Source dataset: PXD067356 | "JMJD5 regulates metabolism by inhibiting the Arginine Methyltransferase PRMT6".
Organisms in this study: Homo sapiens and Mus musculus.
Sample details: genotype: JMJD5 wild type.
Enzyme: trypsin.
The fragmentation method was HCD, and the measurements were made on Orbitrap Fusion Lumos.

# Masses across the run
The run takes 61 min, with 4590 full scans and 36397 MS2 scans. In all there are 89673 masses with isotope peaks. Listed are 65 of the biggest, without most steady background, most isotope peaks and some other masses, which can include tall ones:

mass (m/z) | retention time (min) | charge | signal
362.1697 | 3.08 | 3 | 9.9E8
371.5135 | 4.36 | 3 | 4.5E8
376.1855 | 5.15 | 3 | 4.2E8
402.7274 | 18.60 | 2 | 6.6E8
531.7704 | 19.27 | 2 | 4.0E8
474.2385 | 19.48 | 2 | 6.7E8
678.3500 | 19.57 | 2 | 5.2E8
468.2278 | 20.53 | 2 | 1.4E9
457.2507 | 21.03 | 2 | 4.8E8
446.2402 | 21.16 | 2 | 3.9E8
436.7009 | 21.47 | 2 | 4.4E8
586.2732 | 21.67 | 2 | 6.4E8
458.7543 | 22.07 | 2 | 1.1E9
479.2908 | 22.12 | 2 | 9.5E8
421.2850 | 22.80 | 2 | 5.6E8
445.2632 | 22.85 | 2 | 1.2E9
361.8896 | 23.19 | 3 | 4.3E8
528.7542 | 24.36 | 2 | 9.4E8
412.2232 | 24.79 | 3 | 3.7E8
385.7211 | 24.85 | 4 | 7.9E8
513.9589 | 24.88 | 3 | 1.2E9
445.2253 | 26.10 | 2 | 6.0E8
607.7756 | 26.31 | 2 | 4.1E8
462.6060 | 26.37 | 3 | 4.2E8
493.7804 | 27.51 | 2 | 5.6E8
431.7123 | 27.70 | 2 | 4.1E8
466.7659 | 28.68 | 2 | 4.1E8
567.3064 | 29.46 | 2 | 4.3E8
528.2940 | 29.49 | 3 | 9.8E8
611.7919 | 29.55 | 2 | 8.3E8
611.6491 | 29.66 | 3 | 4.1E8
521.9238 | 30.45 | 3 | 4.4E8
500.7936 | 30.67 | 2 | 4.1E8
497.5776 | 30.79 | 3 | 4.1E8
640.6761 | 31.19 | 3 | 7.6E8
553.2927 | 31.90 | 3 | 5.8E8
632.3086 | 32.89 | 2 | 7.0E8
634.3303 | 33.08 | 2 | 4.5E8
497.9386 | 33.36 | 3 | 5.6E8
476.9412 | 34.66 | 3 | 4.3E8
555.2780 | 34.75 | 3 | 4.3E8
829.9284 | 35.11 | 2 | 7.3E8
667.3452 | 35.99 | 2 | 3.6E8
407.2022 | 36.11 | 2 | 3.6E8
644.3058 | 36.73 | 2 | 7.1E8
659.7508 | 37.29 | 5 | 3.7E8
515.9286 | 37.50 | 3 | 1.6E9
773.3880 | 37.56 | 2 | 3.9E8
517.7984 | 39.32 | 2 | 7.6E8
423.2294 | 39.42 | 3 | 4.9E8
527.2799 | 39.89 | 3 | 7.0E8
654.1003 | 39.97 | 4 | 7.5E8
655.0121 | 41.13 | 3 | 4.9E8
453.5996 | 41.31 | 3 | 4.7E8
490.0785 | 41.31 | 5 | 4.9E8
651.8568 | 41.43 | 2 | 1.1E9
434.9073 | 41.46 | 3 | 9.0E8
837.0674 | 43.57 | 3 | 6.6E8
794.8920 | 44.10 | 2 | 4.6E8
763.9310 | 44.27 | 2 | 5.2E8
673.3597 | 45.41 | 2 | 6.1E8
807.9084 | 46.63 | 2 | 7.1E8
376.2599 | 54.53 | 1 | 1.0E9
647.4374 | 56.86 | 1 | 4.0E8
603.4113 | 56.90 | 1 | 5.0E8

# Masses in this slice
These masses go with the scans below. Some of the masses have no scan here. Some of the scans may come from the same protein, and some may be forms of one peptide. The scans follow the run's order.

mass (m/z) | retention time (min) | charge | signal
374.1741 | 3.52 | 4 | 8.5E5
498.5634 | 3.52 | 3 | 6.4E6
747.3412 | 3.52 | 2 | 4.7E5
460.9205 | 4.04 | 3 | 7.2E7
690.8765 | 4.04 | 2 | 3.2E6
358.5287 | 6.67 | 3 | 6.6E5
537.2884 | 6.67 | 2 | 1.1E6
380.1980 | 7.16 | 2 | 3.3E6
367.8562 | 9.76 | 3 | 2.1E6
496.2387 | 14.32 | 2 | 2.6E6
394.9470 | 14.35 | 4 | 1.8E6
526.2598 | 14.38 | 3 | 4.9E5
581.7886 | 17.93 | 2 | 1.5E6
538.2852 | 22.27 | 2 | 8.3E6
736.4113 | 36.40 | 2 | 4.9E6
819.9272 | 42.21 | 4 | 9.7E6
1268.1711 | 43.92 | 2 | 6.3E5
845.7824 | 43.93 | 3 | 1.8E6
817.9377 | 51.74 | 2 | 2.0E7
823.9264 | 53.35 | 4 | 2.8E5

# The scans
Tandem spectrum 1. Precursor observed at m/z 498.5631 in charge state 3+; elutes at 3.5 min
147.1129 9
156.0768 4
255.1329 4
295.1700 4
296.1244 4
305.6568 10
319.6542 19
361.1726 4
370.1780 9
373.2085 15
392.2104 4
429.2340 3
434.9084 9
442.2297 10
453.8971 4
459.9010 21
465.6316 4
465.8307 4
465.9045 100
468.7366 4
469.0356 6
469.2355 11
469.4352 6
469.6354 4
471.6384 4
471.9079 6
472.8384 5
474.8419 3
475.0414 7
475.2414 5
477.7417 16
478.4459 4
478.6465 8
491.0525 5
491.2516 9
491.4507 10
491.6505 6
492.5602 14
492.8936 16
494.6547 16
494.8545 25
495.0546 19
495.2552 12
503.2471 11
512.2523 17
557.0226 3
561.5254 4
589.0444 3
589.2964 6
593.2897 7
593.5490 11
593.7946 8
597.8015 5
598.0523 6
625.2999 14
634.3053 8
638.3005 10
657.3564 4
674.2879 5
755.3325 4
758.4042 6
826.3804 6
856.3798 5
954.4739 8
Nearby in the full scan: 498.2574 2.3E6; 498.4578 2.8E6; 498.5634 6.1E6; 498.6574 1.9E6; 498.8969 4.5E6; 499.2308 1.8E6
Assigned peaks:
y1	147.1129
y3	373.2085
y6	755.3325
y7	856.3798
b4++	255.1329
b5	638.3005
b5++	319.6542
b6++	370.1780
b7	826.3804
b8	954.4739
b8++	477.7417
b11++	674.2879
y4-H3PO4	442.2297
y6-H3PO4	657.3564
y7-H3PO4	758.4042
b4-H2O	491.2516
b6-H2O++	361.1726
b8-H2O++	468.7366
b9-H3PO4++	512.2523
b11-H3PO4++	625.2999
prec-H3PO4+++	465.9045
prec-H2O+++	492.5602
prec-H2O+++ 13C	492.8936
Peptide call: HRNTETSKS[Phospho]PEK
Chance of being right: 0.99
Alternatives: nothing close
Source protein: AP-3 complex subunit delta-1 (AP3D1, O14617)

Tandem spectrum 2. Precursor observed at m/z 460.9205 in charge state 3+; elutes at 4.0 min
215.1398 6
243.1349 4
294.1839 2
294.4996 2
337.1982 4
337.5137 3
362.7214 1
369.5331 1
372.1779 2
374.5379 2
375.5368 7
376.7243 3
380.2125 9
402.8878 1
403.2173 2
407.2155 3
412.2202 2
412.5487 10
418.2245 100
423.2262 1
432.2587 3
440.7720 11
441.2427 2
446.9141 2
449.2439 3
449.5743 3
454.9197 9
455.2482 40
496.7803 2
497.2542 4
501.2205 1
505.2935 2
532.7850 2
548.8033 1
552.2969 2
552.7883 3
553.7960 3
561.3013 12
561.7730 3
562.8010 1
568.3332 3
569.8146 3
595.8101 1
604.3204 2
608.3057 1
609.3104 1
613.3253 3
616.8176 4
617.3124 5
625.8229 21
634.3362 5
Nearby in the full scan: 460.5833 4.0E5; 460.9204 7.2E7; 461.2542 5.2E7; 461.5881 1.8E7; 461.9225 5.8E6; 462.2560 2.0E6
Assigned peaks:
y4	568.3332
y5++	362.7214
y6++	440.7720
y7++	505.2935
y7+++	337.1982
y8++	569.8146
y8+++	380.2125
y9++	634.3362
y9+++	423.2262
b2	243.1349
b3	372.1779
b4	501.2205
b6++	407.2155
b8++	553.7960
y6-NH3++	432.2587
y7-NH3++	496.7803
y8-NH3++	561.3013
y9-NH3++	625.8229
b9-NH3++	609.3104
a2	215.1398
prec-H2O+++	454.9197
prec-NH3+++	455.2482
Peptide call: LEEERRHRQK
Chance of being right: 0.99
Alternatives: nothing close
Source protein: AP-3 complex subunit delta-1 (AP3D1, O14617)

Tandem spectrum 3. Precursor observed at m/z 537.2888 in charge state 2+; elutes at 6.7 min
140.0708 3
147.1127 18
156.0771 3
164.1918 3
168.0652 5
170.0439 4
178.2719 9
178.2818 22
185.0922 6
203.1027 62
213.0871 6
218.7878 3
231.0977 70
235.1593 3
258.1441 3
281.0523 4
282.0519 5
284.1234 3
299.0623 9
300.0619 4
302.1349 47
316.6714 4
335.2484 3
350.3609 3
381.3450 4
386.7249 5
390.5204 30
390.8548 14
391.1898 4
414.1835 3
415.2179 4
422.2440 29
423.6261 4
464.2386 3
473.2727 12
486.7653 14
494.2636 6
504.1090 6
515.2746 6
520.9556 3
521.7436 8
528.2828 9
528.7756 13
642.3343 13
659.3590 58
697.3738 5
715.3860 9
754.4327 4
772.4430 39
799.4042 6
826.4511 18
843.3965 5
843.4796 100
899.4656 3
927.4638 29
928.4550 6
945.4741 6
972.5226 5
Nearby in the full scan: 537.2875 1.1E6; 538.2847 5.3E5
Assigned peaks:
y1	147.1127
y6	659.3590
y7	772.4430
y7++	386.7249
y8	843.4796
y8++	422.2440
y9	972.5226
y9++	486.7653
b2	231.0977
b3	302.1349
b4	415.2179
b8	799.4042
b9	927.4638
b9++	464.2386
y2-NH3	258.1441
y6-NH3	642.3343
y8-NH3	826.4511
b2-H2O	213.0871
b3-H2O	284.1234
a2	203.1027
a9	899.4656
prec-H2O++	528.2828
prec-NH3++	528.7756
Peptide call: TEALGRNGQK
Chance of being right: 0.99
Alternatives: nothing close
Source protein: AT-rich interactive domain-containing protein 5B (ARID5B, Q14865)

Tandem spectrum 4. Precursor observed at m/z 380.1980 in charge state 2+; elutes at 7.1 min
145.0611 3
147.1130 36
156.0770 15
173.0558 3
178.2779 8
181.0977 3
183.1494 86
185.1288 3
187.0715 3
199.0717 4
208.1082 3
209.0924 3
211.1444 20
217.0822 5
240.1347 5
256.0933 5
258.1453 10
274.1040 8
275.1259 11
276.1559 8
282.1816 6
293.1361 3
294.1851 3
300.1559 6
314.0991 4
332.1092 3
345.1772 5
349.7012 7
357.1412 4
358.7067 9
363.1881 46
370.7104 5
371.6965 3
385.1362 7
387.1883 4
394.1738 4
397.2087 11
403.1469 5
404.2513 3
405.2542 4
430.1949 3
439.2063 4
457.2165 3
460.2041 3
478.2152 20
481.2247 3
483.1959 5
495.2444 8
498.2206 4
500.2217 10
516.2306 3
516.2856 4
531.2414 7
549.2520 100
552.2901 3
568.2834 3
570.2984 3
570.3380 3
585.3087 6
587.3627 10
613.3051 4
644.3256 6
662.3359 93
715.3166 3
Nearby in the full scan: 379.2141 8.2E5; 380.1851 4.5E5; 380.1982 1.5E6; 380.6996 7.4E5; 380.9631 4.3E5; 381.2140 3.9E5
Assigned peaks:
y1	147.1130
y2	276.1559
y3	363.1881
y4	478.2152
y5	549.2520
y6	662.3359
b2	211.1444
b3	282.1816
b4	397.2087
y2-H2O	258.1453
y3-H2O	345.1772
y4-H2O	460.2041
y5-H2O	531.2414
y6-H2O	644.3256
a2	183.1494
int. LA	185.1288
int. AD	187.0715
int. SE-H2O	199.0717
int. SE	217.0822
int. ADS-H2O	256.0933
int. ADS	274.1040
int. LAD	300.1559
int. DSE-H2O	314.0991
int. DSE	332.1092
int. LADS	387.1883
int. ADSE	403.1469
Peptide call: PLADSEK
Chance of being right: 0.99
Alternatives: nothing close
Source protein: AP-3 complex subunit delta-1 (AP3D1, O14617)

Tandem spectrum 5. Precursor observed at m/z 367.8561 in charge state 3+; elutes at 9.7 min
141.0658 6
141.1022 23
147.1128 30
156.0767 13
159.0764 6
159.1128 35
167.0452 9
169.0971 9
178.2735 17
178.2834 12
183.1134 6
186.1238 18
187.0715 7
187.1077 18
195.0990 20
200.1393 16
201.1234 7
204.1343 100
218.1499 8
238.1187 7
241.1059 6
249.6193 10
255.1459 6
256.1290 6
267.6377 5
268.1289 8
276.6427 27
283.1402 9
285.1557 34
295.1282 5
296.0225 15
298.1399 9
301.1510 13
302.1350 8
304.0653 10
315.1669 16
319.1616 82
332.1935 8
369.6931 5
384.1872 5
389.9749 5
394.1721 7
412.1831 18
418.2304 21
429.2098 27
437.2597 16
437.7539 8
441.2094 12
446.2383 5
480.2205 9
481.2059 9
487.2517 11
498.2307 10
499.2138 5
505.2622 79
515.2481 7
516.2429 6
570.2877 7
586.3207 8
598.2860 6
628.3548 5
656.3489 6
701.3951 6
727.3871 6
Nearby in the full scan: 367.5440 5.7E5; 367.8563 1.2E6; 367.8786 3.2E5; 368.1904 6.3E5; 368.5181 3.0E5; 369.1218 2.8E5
Assigned peaks:
y1	147.1128
y2	204.1343
y3	319.1616
y4	418.2304
y5	505.2622
b2	186.1238
b3	315.1669
b4	429.2098
b5	498.2307
b5++	249.6193
y2-NH3	187.1077
y3-H2O	301.1510
y3-NH3	302.1350
y5-H2O	487.2517
y6-H2O	586.3207
b2-NH3	169.0971
b3-NH3	298.1399
b4-NH3	412.1831
b5-H2O	480.2205
b5-NH3	481.2059
b5-NH3++	241.1059
int. GE-CO	159.0764
int. GE	187.0715
int. S[Dehydrated]VS-H2O	238.1187
int. S[Dehydrated]VS	256.1290
int. NS[Dehydrated]V	283.1402
Peptide call: KGENS[Dehydrated]VSVDGK
Chance of being right: 0.85
Alternatives: something else (prob. 0.15)
Source protein: AP-3 complex subunit delta-1 (AP3D1, O14617)

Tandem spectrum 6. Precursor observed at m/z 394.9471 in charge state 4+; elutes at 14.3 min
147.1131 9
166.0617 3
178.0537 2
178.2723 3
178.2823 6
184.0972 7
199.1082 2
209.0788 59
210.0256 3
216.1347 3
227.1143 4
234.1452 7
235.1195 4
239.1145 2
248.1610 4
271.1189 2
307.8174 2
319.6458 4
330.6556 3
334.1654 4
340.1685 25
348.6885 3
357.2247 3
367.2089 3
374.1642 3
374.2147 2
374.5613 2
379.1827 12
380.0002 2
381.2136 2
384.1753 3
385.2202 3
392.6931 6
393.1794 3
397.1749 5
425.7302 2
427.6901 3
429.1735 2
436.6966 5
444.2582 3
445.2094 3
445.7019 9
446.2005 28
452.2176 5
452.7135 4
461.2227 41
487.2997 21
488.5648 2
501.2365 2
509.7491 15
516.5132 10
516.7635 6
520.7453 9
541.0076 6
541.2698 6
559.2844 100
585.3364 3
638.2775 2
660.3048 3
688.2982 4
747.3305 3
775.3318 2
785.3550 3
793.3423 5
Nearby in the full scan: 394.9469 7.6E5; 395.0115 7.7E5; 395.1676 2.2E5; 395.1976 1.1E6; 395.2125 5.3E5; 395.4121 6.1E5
Assigned peaks:
y1	147.1131
y2	234.1452
y3	381.2136
y6++	392.6931
y7++	461.2227
y7+++	307.8174
y8++	509.7491
y8+++	340.1685
y12+++	488.5648
b3	357.2247
b4	444.2582
b5	559.2844
y2-H2O	216.1347
y6-NH3++	384.1753
y7-H2O++	452.2176
y7-NH3++	452.7135
y8-NH3++	501.2365
b5-H2O	541.2698
int. PH	235.1195
int. SRSD	446.2005
int. PHRC[Carbamidomethyl]SF	785.3550
Peptide call: LSRSDPHRC[Carbamidomethyl]SFSK
Chance of being right: 0.99
Alternatives: nothing close
Source protein: AT-rich interactive domain-containing protein 5B (ARID5B, Q14865)

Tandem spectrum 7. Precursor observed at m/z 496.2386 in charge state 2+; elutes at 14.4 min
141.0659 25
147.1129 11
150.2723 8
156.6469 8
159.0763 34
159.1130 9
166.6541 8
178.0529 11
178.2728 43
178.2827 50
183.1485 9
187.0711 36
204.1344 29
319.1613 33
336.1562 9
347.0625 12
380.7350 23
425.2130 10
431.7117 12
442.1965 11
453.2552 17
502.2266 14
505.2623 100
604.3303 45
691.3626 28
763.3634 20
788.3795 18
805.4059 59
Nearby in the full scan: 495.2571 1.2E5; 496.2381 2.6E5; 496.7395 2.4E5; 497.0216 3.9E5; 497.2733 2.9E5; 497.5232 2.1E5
Against scan 5, this peptide measures about 110.08 Da lighter. The peaks in common include that scan's y1, y2, y3 and y5.
Assigned peaks:
y1	147.1129
y2	204.1344
y3	319.1613
y5	505.2623
y6	604.3303
y7	691.3626
y8	805.4059
b2	187.0711
y8-NH3	788.3795
a2	159.0763
Peptide call: GENSVSVDGK
Chance of being right: 0.99
Alternatives: nothing close
Source protein: AP-3 complex subunit delta-1 (AP3D1, O14617)

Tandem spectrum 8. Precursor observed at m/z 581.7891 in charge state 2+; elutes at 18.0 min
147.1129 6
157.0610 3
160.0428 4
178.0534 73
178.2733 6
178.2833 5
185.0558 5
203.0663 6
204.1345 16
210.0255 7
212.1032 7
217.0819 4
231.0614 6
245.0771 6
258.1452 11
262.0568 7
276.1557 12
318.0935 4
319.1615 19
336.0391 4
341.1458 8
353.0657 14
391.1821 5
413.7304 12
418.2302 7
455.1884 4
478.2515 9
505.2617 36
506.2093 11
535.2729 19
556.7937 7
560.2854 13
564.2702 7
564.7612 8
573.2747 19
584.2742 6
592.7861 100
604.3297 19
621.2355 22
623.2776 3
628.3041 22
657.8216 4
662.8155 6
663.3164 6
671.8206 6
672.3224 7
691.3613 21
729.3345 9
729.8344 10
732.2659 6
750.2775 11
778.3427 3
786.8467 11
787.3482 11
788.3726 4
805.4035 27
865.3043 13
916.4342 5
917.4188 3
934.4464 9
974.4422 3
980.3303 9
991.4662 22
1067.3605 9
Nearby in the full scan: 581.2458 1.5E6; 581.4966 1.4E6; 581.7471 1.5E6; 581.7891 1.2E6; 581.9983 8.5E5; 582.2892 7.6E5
Against scan 5, the neutral mass is about 61.02 Da heavier. Shared peaks include scan 5's y1, y2, y3, y4 and y5.
Assigned peaks:
y1	147.1129
y2	204.1345
y3	319.1615
y4	418.2302
y5	505.2617
y6	604.3297
y7	691.3613
y8	805.4035
y9	934.4464
y10	991.4662
y8-NH3	788.3726
y9-H2O	916.4342
y9-NH3	917.4188
y10-NH3	974.4422
b2-NH3	212.1032
b3-NH3	341.1458
b4-NH3	455.1884
prec-NH3++	573.2747
Peptide call: [Carbamyl]-KGENSVSVDGK
Chance of being right: 0.85
Alternatives: something else (prob. 0.15)
Source protein: AP-3 complex subunit delta-1 (AP3D1, O14617)

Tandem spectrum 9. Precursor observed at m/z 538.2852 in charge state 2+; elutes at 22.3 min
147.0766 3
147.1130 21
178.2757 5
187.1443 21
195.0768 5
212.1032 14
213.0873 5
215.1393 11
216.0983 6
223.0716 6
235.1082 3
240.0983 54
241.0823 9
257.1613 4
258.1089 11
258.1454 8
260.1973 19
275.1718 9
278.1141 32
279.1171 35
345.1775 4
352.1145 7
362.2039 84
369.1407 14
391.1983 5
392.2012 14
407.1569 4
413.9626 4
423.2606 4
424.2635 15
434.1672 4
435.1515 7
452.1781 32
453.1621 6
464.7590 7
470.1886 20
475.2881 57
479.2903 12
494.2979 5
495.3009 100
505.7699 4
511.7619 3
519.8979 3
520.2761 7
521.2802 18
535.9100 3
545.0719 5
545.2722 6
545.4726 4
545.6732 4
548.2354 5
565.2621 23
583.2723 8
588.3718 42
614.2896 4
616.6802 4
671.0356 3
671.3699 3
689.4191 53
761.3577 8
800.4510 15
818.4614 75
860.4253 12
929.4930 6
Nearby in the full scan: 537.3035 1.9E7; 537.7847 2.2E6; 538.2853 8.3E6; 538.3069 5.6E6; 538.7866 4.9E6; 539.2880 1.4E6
Assigned peaks:
y1	147.1130
y2	275.1718
y3	362.2039
y4	475.2881
y5	588.3718
y6	689.4191
y7	818.4614
b2	258.1089
y2-H2O	257.1613
y2-NH3	258.1454
y3-NH3	345.1775
y7-H2O	800.4510
y8-NH3	929.4930
y8-H2O++	464.7590
b2-H2O	240.0983
b2-NH3	241.0823
b3-H2O	369.1407
b4-H2O	470.1886
b5-H2O	583.2723
int. TL-CO	187.1443
int. TL	215.1393
int. SQ	216.0983
Peptide call: EQETLISQK
Chance of being right: 0.99
Alternatives: nothing close
Source protein: AT-rich interactive domain-containing protein 5B (ARID5B, Q14865)

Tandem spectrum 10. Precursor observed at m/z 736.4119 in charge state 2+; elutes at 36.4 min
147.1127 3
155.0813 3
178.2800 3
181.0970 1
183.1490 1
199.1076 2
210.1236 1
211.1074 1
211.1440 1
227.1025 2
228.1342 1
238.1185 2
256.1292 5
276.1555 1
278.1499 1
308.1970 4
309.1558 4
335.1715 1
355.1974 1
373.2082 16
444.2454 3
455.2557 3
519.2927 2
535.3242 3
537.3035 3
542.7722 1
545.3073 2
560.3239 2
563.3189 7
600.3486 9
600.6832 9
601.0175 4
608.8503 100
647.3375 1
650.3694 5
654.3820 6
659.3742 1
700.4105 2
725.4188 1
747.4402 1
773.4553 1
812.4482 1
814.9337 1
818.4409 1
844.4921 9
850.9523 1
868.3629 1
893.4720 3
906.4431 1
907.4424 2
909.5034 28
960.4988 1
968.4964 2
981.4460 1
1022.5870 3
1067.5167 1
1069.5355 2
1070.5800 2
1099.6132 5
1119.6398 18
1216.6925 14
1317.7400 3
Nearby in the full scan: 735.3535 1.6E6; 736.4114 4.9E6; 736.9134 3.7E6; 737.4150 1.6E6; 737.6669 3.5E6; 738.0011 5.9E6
Assigned peaks:
y1	147.1127
y2	276.1555
y3	373.2082
y4	444.2454
y6	654.3820
y7	725.4188
y8	812.4482
y9	909.5034
y9++	455.2557
y10	1022.5870
y11	1119.6398
y11++	560.3239
y12	1216.6925
y12++	608.8503
y13	1317.7400
y13++	659.3742
b2	155.0813
b3	256.1292
b6	563.3189
b9	818.4409
b12	1099.6132
y3-H2O	355.1974
y13-H2O++	650.3694
b3-H2O	238.1185
b4-H2O	335.1715
b6-H2O	545.3073
a3	228.1342
a6	535.3242
int. PT-H2O	181.0970
int. PL-CO	183.1490
int. PT	199.1076
int. PL	211.1440
int. PE	227.1025
int. PPL	308.1970
int. PSAPLA	537.3035
Peptide call: GPTPPLPSAPLAPEK
Chance of being right: 0.99
Alternatives: nothing close
Source protein: AT-rich interactive domain-containing protein 5B (ARID5B, Q14865)

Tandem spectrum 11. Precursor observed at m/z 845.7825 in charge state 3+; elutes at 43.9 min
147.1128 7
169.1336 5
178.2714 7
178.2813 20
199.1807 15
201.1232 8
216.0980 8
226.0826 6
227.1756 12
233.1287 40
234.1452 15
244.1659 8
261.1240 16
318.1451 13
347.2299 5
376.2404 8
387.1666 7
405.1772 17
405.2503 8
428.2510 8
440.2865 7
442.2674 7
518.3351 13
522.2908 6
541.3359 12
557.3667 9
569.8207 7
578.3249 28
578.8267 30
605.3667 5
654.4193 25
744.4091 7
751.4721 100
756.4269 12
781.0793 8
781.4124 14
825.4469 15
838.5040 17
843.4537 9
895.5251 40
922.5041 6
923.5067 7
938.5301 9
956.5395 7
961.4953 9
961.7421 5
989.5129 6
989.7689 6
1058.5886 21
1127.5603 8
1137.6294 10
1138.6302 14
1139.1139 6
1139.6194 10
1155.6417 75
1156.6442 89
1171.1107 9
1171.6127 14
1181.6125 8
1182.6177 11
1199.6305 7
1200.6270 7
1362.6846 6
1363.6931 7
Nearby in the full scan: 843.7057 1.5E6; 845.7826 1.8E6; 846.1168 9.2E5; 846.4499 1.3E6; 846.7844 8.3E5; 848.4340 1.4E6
Assigned peaks:
y1	147.1128
y2	234.1452
y3	347.2299
y5	557.3667
y6	654.4193
y7	751.4721
y7++	376.2404
y8	838.5040
y9	895.5251
y10	1058.5886
y11	1155.6417
y11++	578.3249
b2	227.1756
b4	442.2674
b5	541.3359
b8	756.4269
b9	843.4537
b10	956.5395
y11-H2O	1137.6294
b9-H2O	825.4469
b10-H2O	938.5301
b13-H2O	1199.6305
b14-H2O	1362.6846
a2	199.1807
int. LS	201.1232
int. SQ	216.0980
int. YP-CO	233.1287
int. YP	261.1240
int. PYG	318.1451
int. PYGS	405.1772
int. PPPL	405.2503
int. LSQV	428.2510
int. PPPLI	518.3351
int. PPPLIS	605.3667
y11++ 13C	578.8267
y11-H2O 13C	1138.6302
y11 13C	1156.6442
b13-H2O 13C	1200.6270
b14-H2O 13C	1363.6931
Peptide call: LLSQVSGASLSSSYPYGSPPPLISK
Chance of being right: 0.99
Alternatives: nothing close
Source protein: AT-rich interactive domain-containing protein 5B (ARID5B, Q14865)

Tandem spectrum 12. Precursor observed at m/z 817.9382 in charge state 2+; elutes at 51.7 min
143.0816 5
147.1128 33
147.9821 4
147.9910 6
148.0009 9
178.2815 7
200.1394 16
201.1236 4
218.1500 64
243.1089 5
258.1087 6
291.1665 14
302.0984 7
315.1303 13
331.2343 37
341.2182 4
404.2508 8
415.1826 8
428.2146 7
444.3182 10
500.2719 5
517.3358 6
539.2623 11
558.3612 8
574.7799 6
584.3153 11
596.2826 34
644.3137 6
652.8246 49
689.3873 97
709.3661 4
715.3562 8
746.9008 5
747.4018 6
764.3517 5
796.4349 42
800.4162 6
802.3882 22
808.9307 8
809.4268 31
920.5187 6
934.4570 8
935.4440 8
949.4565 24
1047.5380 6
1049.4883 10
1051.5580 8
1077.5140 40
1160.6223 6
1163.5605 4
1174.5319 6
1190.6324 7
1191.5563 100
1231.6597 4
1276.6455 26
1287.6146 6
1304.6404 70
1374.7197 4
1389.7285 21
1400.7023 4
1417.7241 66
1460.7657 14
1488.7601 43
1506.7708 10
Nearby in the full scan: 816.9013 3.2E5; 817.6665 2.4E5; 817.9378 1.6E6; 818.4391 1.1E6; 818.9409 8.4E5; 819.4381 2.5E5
Assigned peaks:
y1	147.1128
y2	218.1500
y3	331.2343
y4	444.3182
y5	558.3612
y8	920.5187
y9	1051.5580
y12++	689.3873
y13++	746.9008
b1	143.0816
b2	258.1087
b3	315.1303
b4	428.2146
b5	584.3153
b6	715.3562
b7	802.3882
b8	949.4565
b9	1077.5140
b9++	539.2623
b10	1191.5563
b10++	596.2826
b11	1304.6404
b11++	652.8246
b12	1417.7241
b12++	709.3661
b13	1488.7601
y2-H2O	200.1394
y2-NH3	201.1236
y10-NH3	1190.6324
b10-NH3	1174.5319
b11-NH3	1287.6146
b11-NH3++	644.3137
b12-NH3	1400.7023
a10	1163.5605
a11	1276.6455
a12	1389.7285
a13	1460.7657
prec-H2O++	808.9307
prec-NH3++	809.4268
int. QN	243.1089
int. NLL	341.2182
y13++ 13C	747.4018
Peptide call: [Carbamyl]-VDGIRMSFQNLLAK
Chance of being right: 0.85
Alternatives: something else (prob. 0.15)
Source protein: AP-3 complex subunit delta-1 (AP3D1, O14617)

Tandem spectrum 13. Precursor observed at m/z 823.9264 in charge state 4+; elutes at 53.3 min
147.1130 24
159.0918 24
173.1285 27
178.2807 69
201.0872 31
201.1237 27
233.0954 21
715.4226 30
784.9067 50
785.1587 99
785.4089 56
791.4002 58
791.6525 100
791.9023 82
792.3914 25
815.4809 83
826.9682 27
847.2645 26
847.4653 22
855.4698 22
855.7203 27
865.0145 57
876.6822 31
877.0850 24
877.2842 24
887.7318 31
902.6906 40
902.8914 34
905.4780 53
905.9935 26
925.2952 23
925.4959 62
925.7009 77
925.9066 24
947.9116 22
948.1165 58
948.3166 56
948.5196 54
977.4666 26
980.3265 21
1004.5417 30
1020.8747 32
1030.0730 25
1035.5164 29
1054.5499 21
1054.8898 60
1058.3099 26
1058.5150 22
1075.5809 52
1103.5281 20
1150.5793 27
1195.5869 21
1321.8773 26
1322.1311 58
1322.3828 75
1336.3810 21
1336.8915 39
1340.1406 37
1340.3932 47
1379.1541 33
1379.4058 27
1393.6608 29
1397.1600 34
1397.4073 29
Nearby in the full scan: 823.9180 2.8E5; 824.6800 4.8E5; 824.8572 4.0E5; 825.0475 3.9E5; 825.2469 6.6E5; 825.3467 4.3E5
Assigned peaks:
y1	147.1130
y13++	715.4226
y15++	815.4809
y16++	865.0145
y19++	1030.0730
y28+++	1020.8747
y29+++	1054.5499
b2	233.0954
y29+++ 13C	1054.8898
Peptide call: MTCDIRGSLQEDSQVTVAIVLENRSSSILK
Chance of being right: 0.90
Alternatives: nothing close
Source protein: AP-3 complex subunit delta-1 (AP3D1, O14617)

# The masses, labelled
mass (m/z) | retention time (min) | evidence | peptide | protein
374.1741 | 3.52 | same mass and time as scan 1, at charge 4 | HRNTETSKS[Phospho]PEK | AP3D1
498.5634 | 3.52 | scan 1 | HRNTETSKS[Phospho]PEK | AP3D1
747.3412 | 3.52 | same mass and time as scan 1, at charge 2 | HRNTETSKS[Phospho]PEK | AP3D1
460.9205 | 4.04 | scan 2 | LEEERRHRQK | AP3D1
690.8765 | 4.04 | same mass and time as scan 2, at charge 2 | LEEERRHRQK | AP3D1
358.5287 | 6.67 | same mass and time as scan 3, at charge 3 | TEALGRNGQK | ARID5B
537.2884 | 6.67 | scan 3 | TEALGRNGQK | ARID5B
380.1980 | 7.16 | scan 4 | PLADSEK | AP3D1
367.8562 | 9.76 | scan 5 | KGENS[Dehydrated]VSVDGK | AP3D1
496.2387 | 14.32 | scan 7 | GENSVSVDGK | AP3D1
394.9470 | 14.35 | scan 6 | LSRSDPHRC[Carbamidomethyl]SFSK | ARID5B
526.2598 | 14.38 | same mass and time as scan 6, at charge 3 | LSRSDPHRC[Carbamidomethyl]SFSK | ARID5B
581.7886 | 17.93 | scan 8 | [Carbamyl]-KGENSVSVDGK | AP3D1
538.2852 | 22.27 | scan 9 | EQETLISQK | ARID5B
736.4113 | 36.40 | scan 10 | GPTPPLPSAPLAPEK | ARID5B
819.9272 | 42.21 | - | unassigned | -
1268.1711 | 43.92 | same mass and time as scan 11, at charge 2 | LLSQVSGASLSSSYPYGSPPPLISK | ARID5B
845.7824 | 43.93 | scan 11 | LLSQVSGASLSSSYPYGSPPPLISK | ARID5B
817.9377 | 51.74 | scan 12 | [Carbamyl]-VDGIRMSFQNLLAK | AP3D1
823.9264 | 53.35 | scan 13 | MTCDIRGSLQEDSQVTVAIVLENRSSSILK | AP3D1

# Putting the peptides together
- Scans 1, 2, 4, 5, 7, 8, 12 and 13: 7 peptides of AP-3 complex subunit delta-1 (AP3D1, O14617). These scans cover residues 727-736, 809-815, 821-832, 933-962, 1074-1087 and 1122-1132 of its 1153 residues.
- Scans 3, 6, 9, 10 and 11: 5 peptides of AT-rich interactive domain-containing protein 5B (ARID5B, Q14865). These scans cover residues 131-140, 474-482, 537-551, 695-719 and 778-790 of its 1188 residues.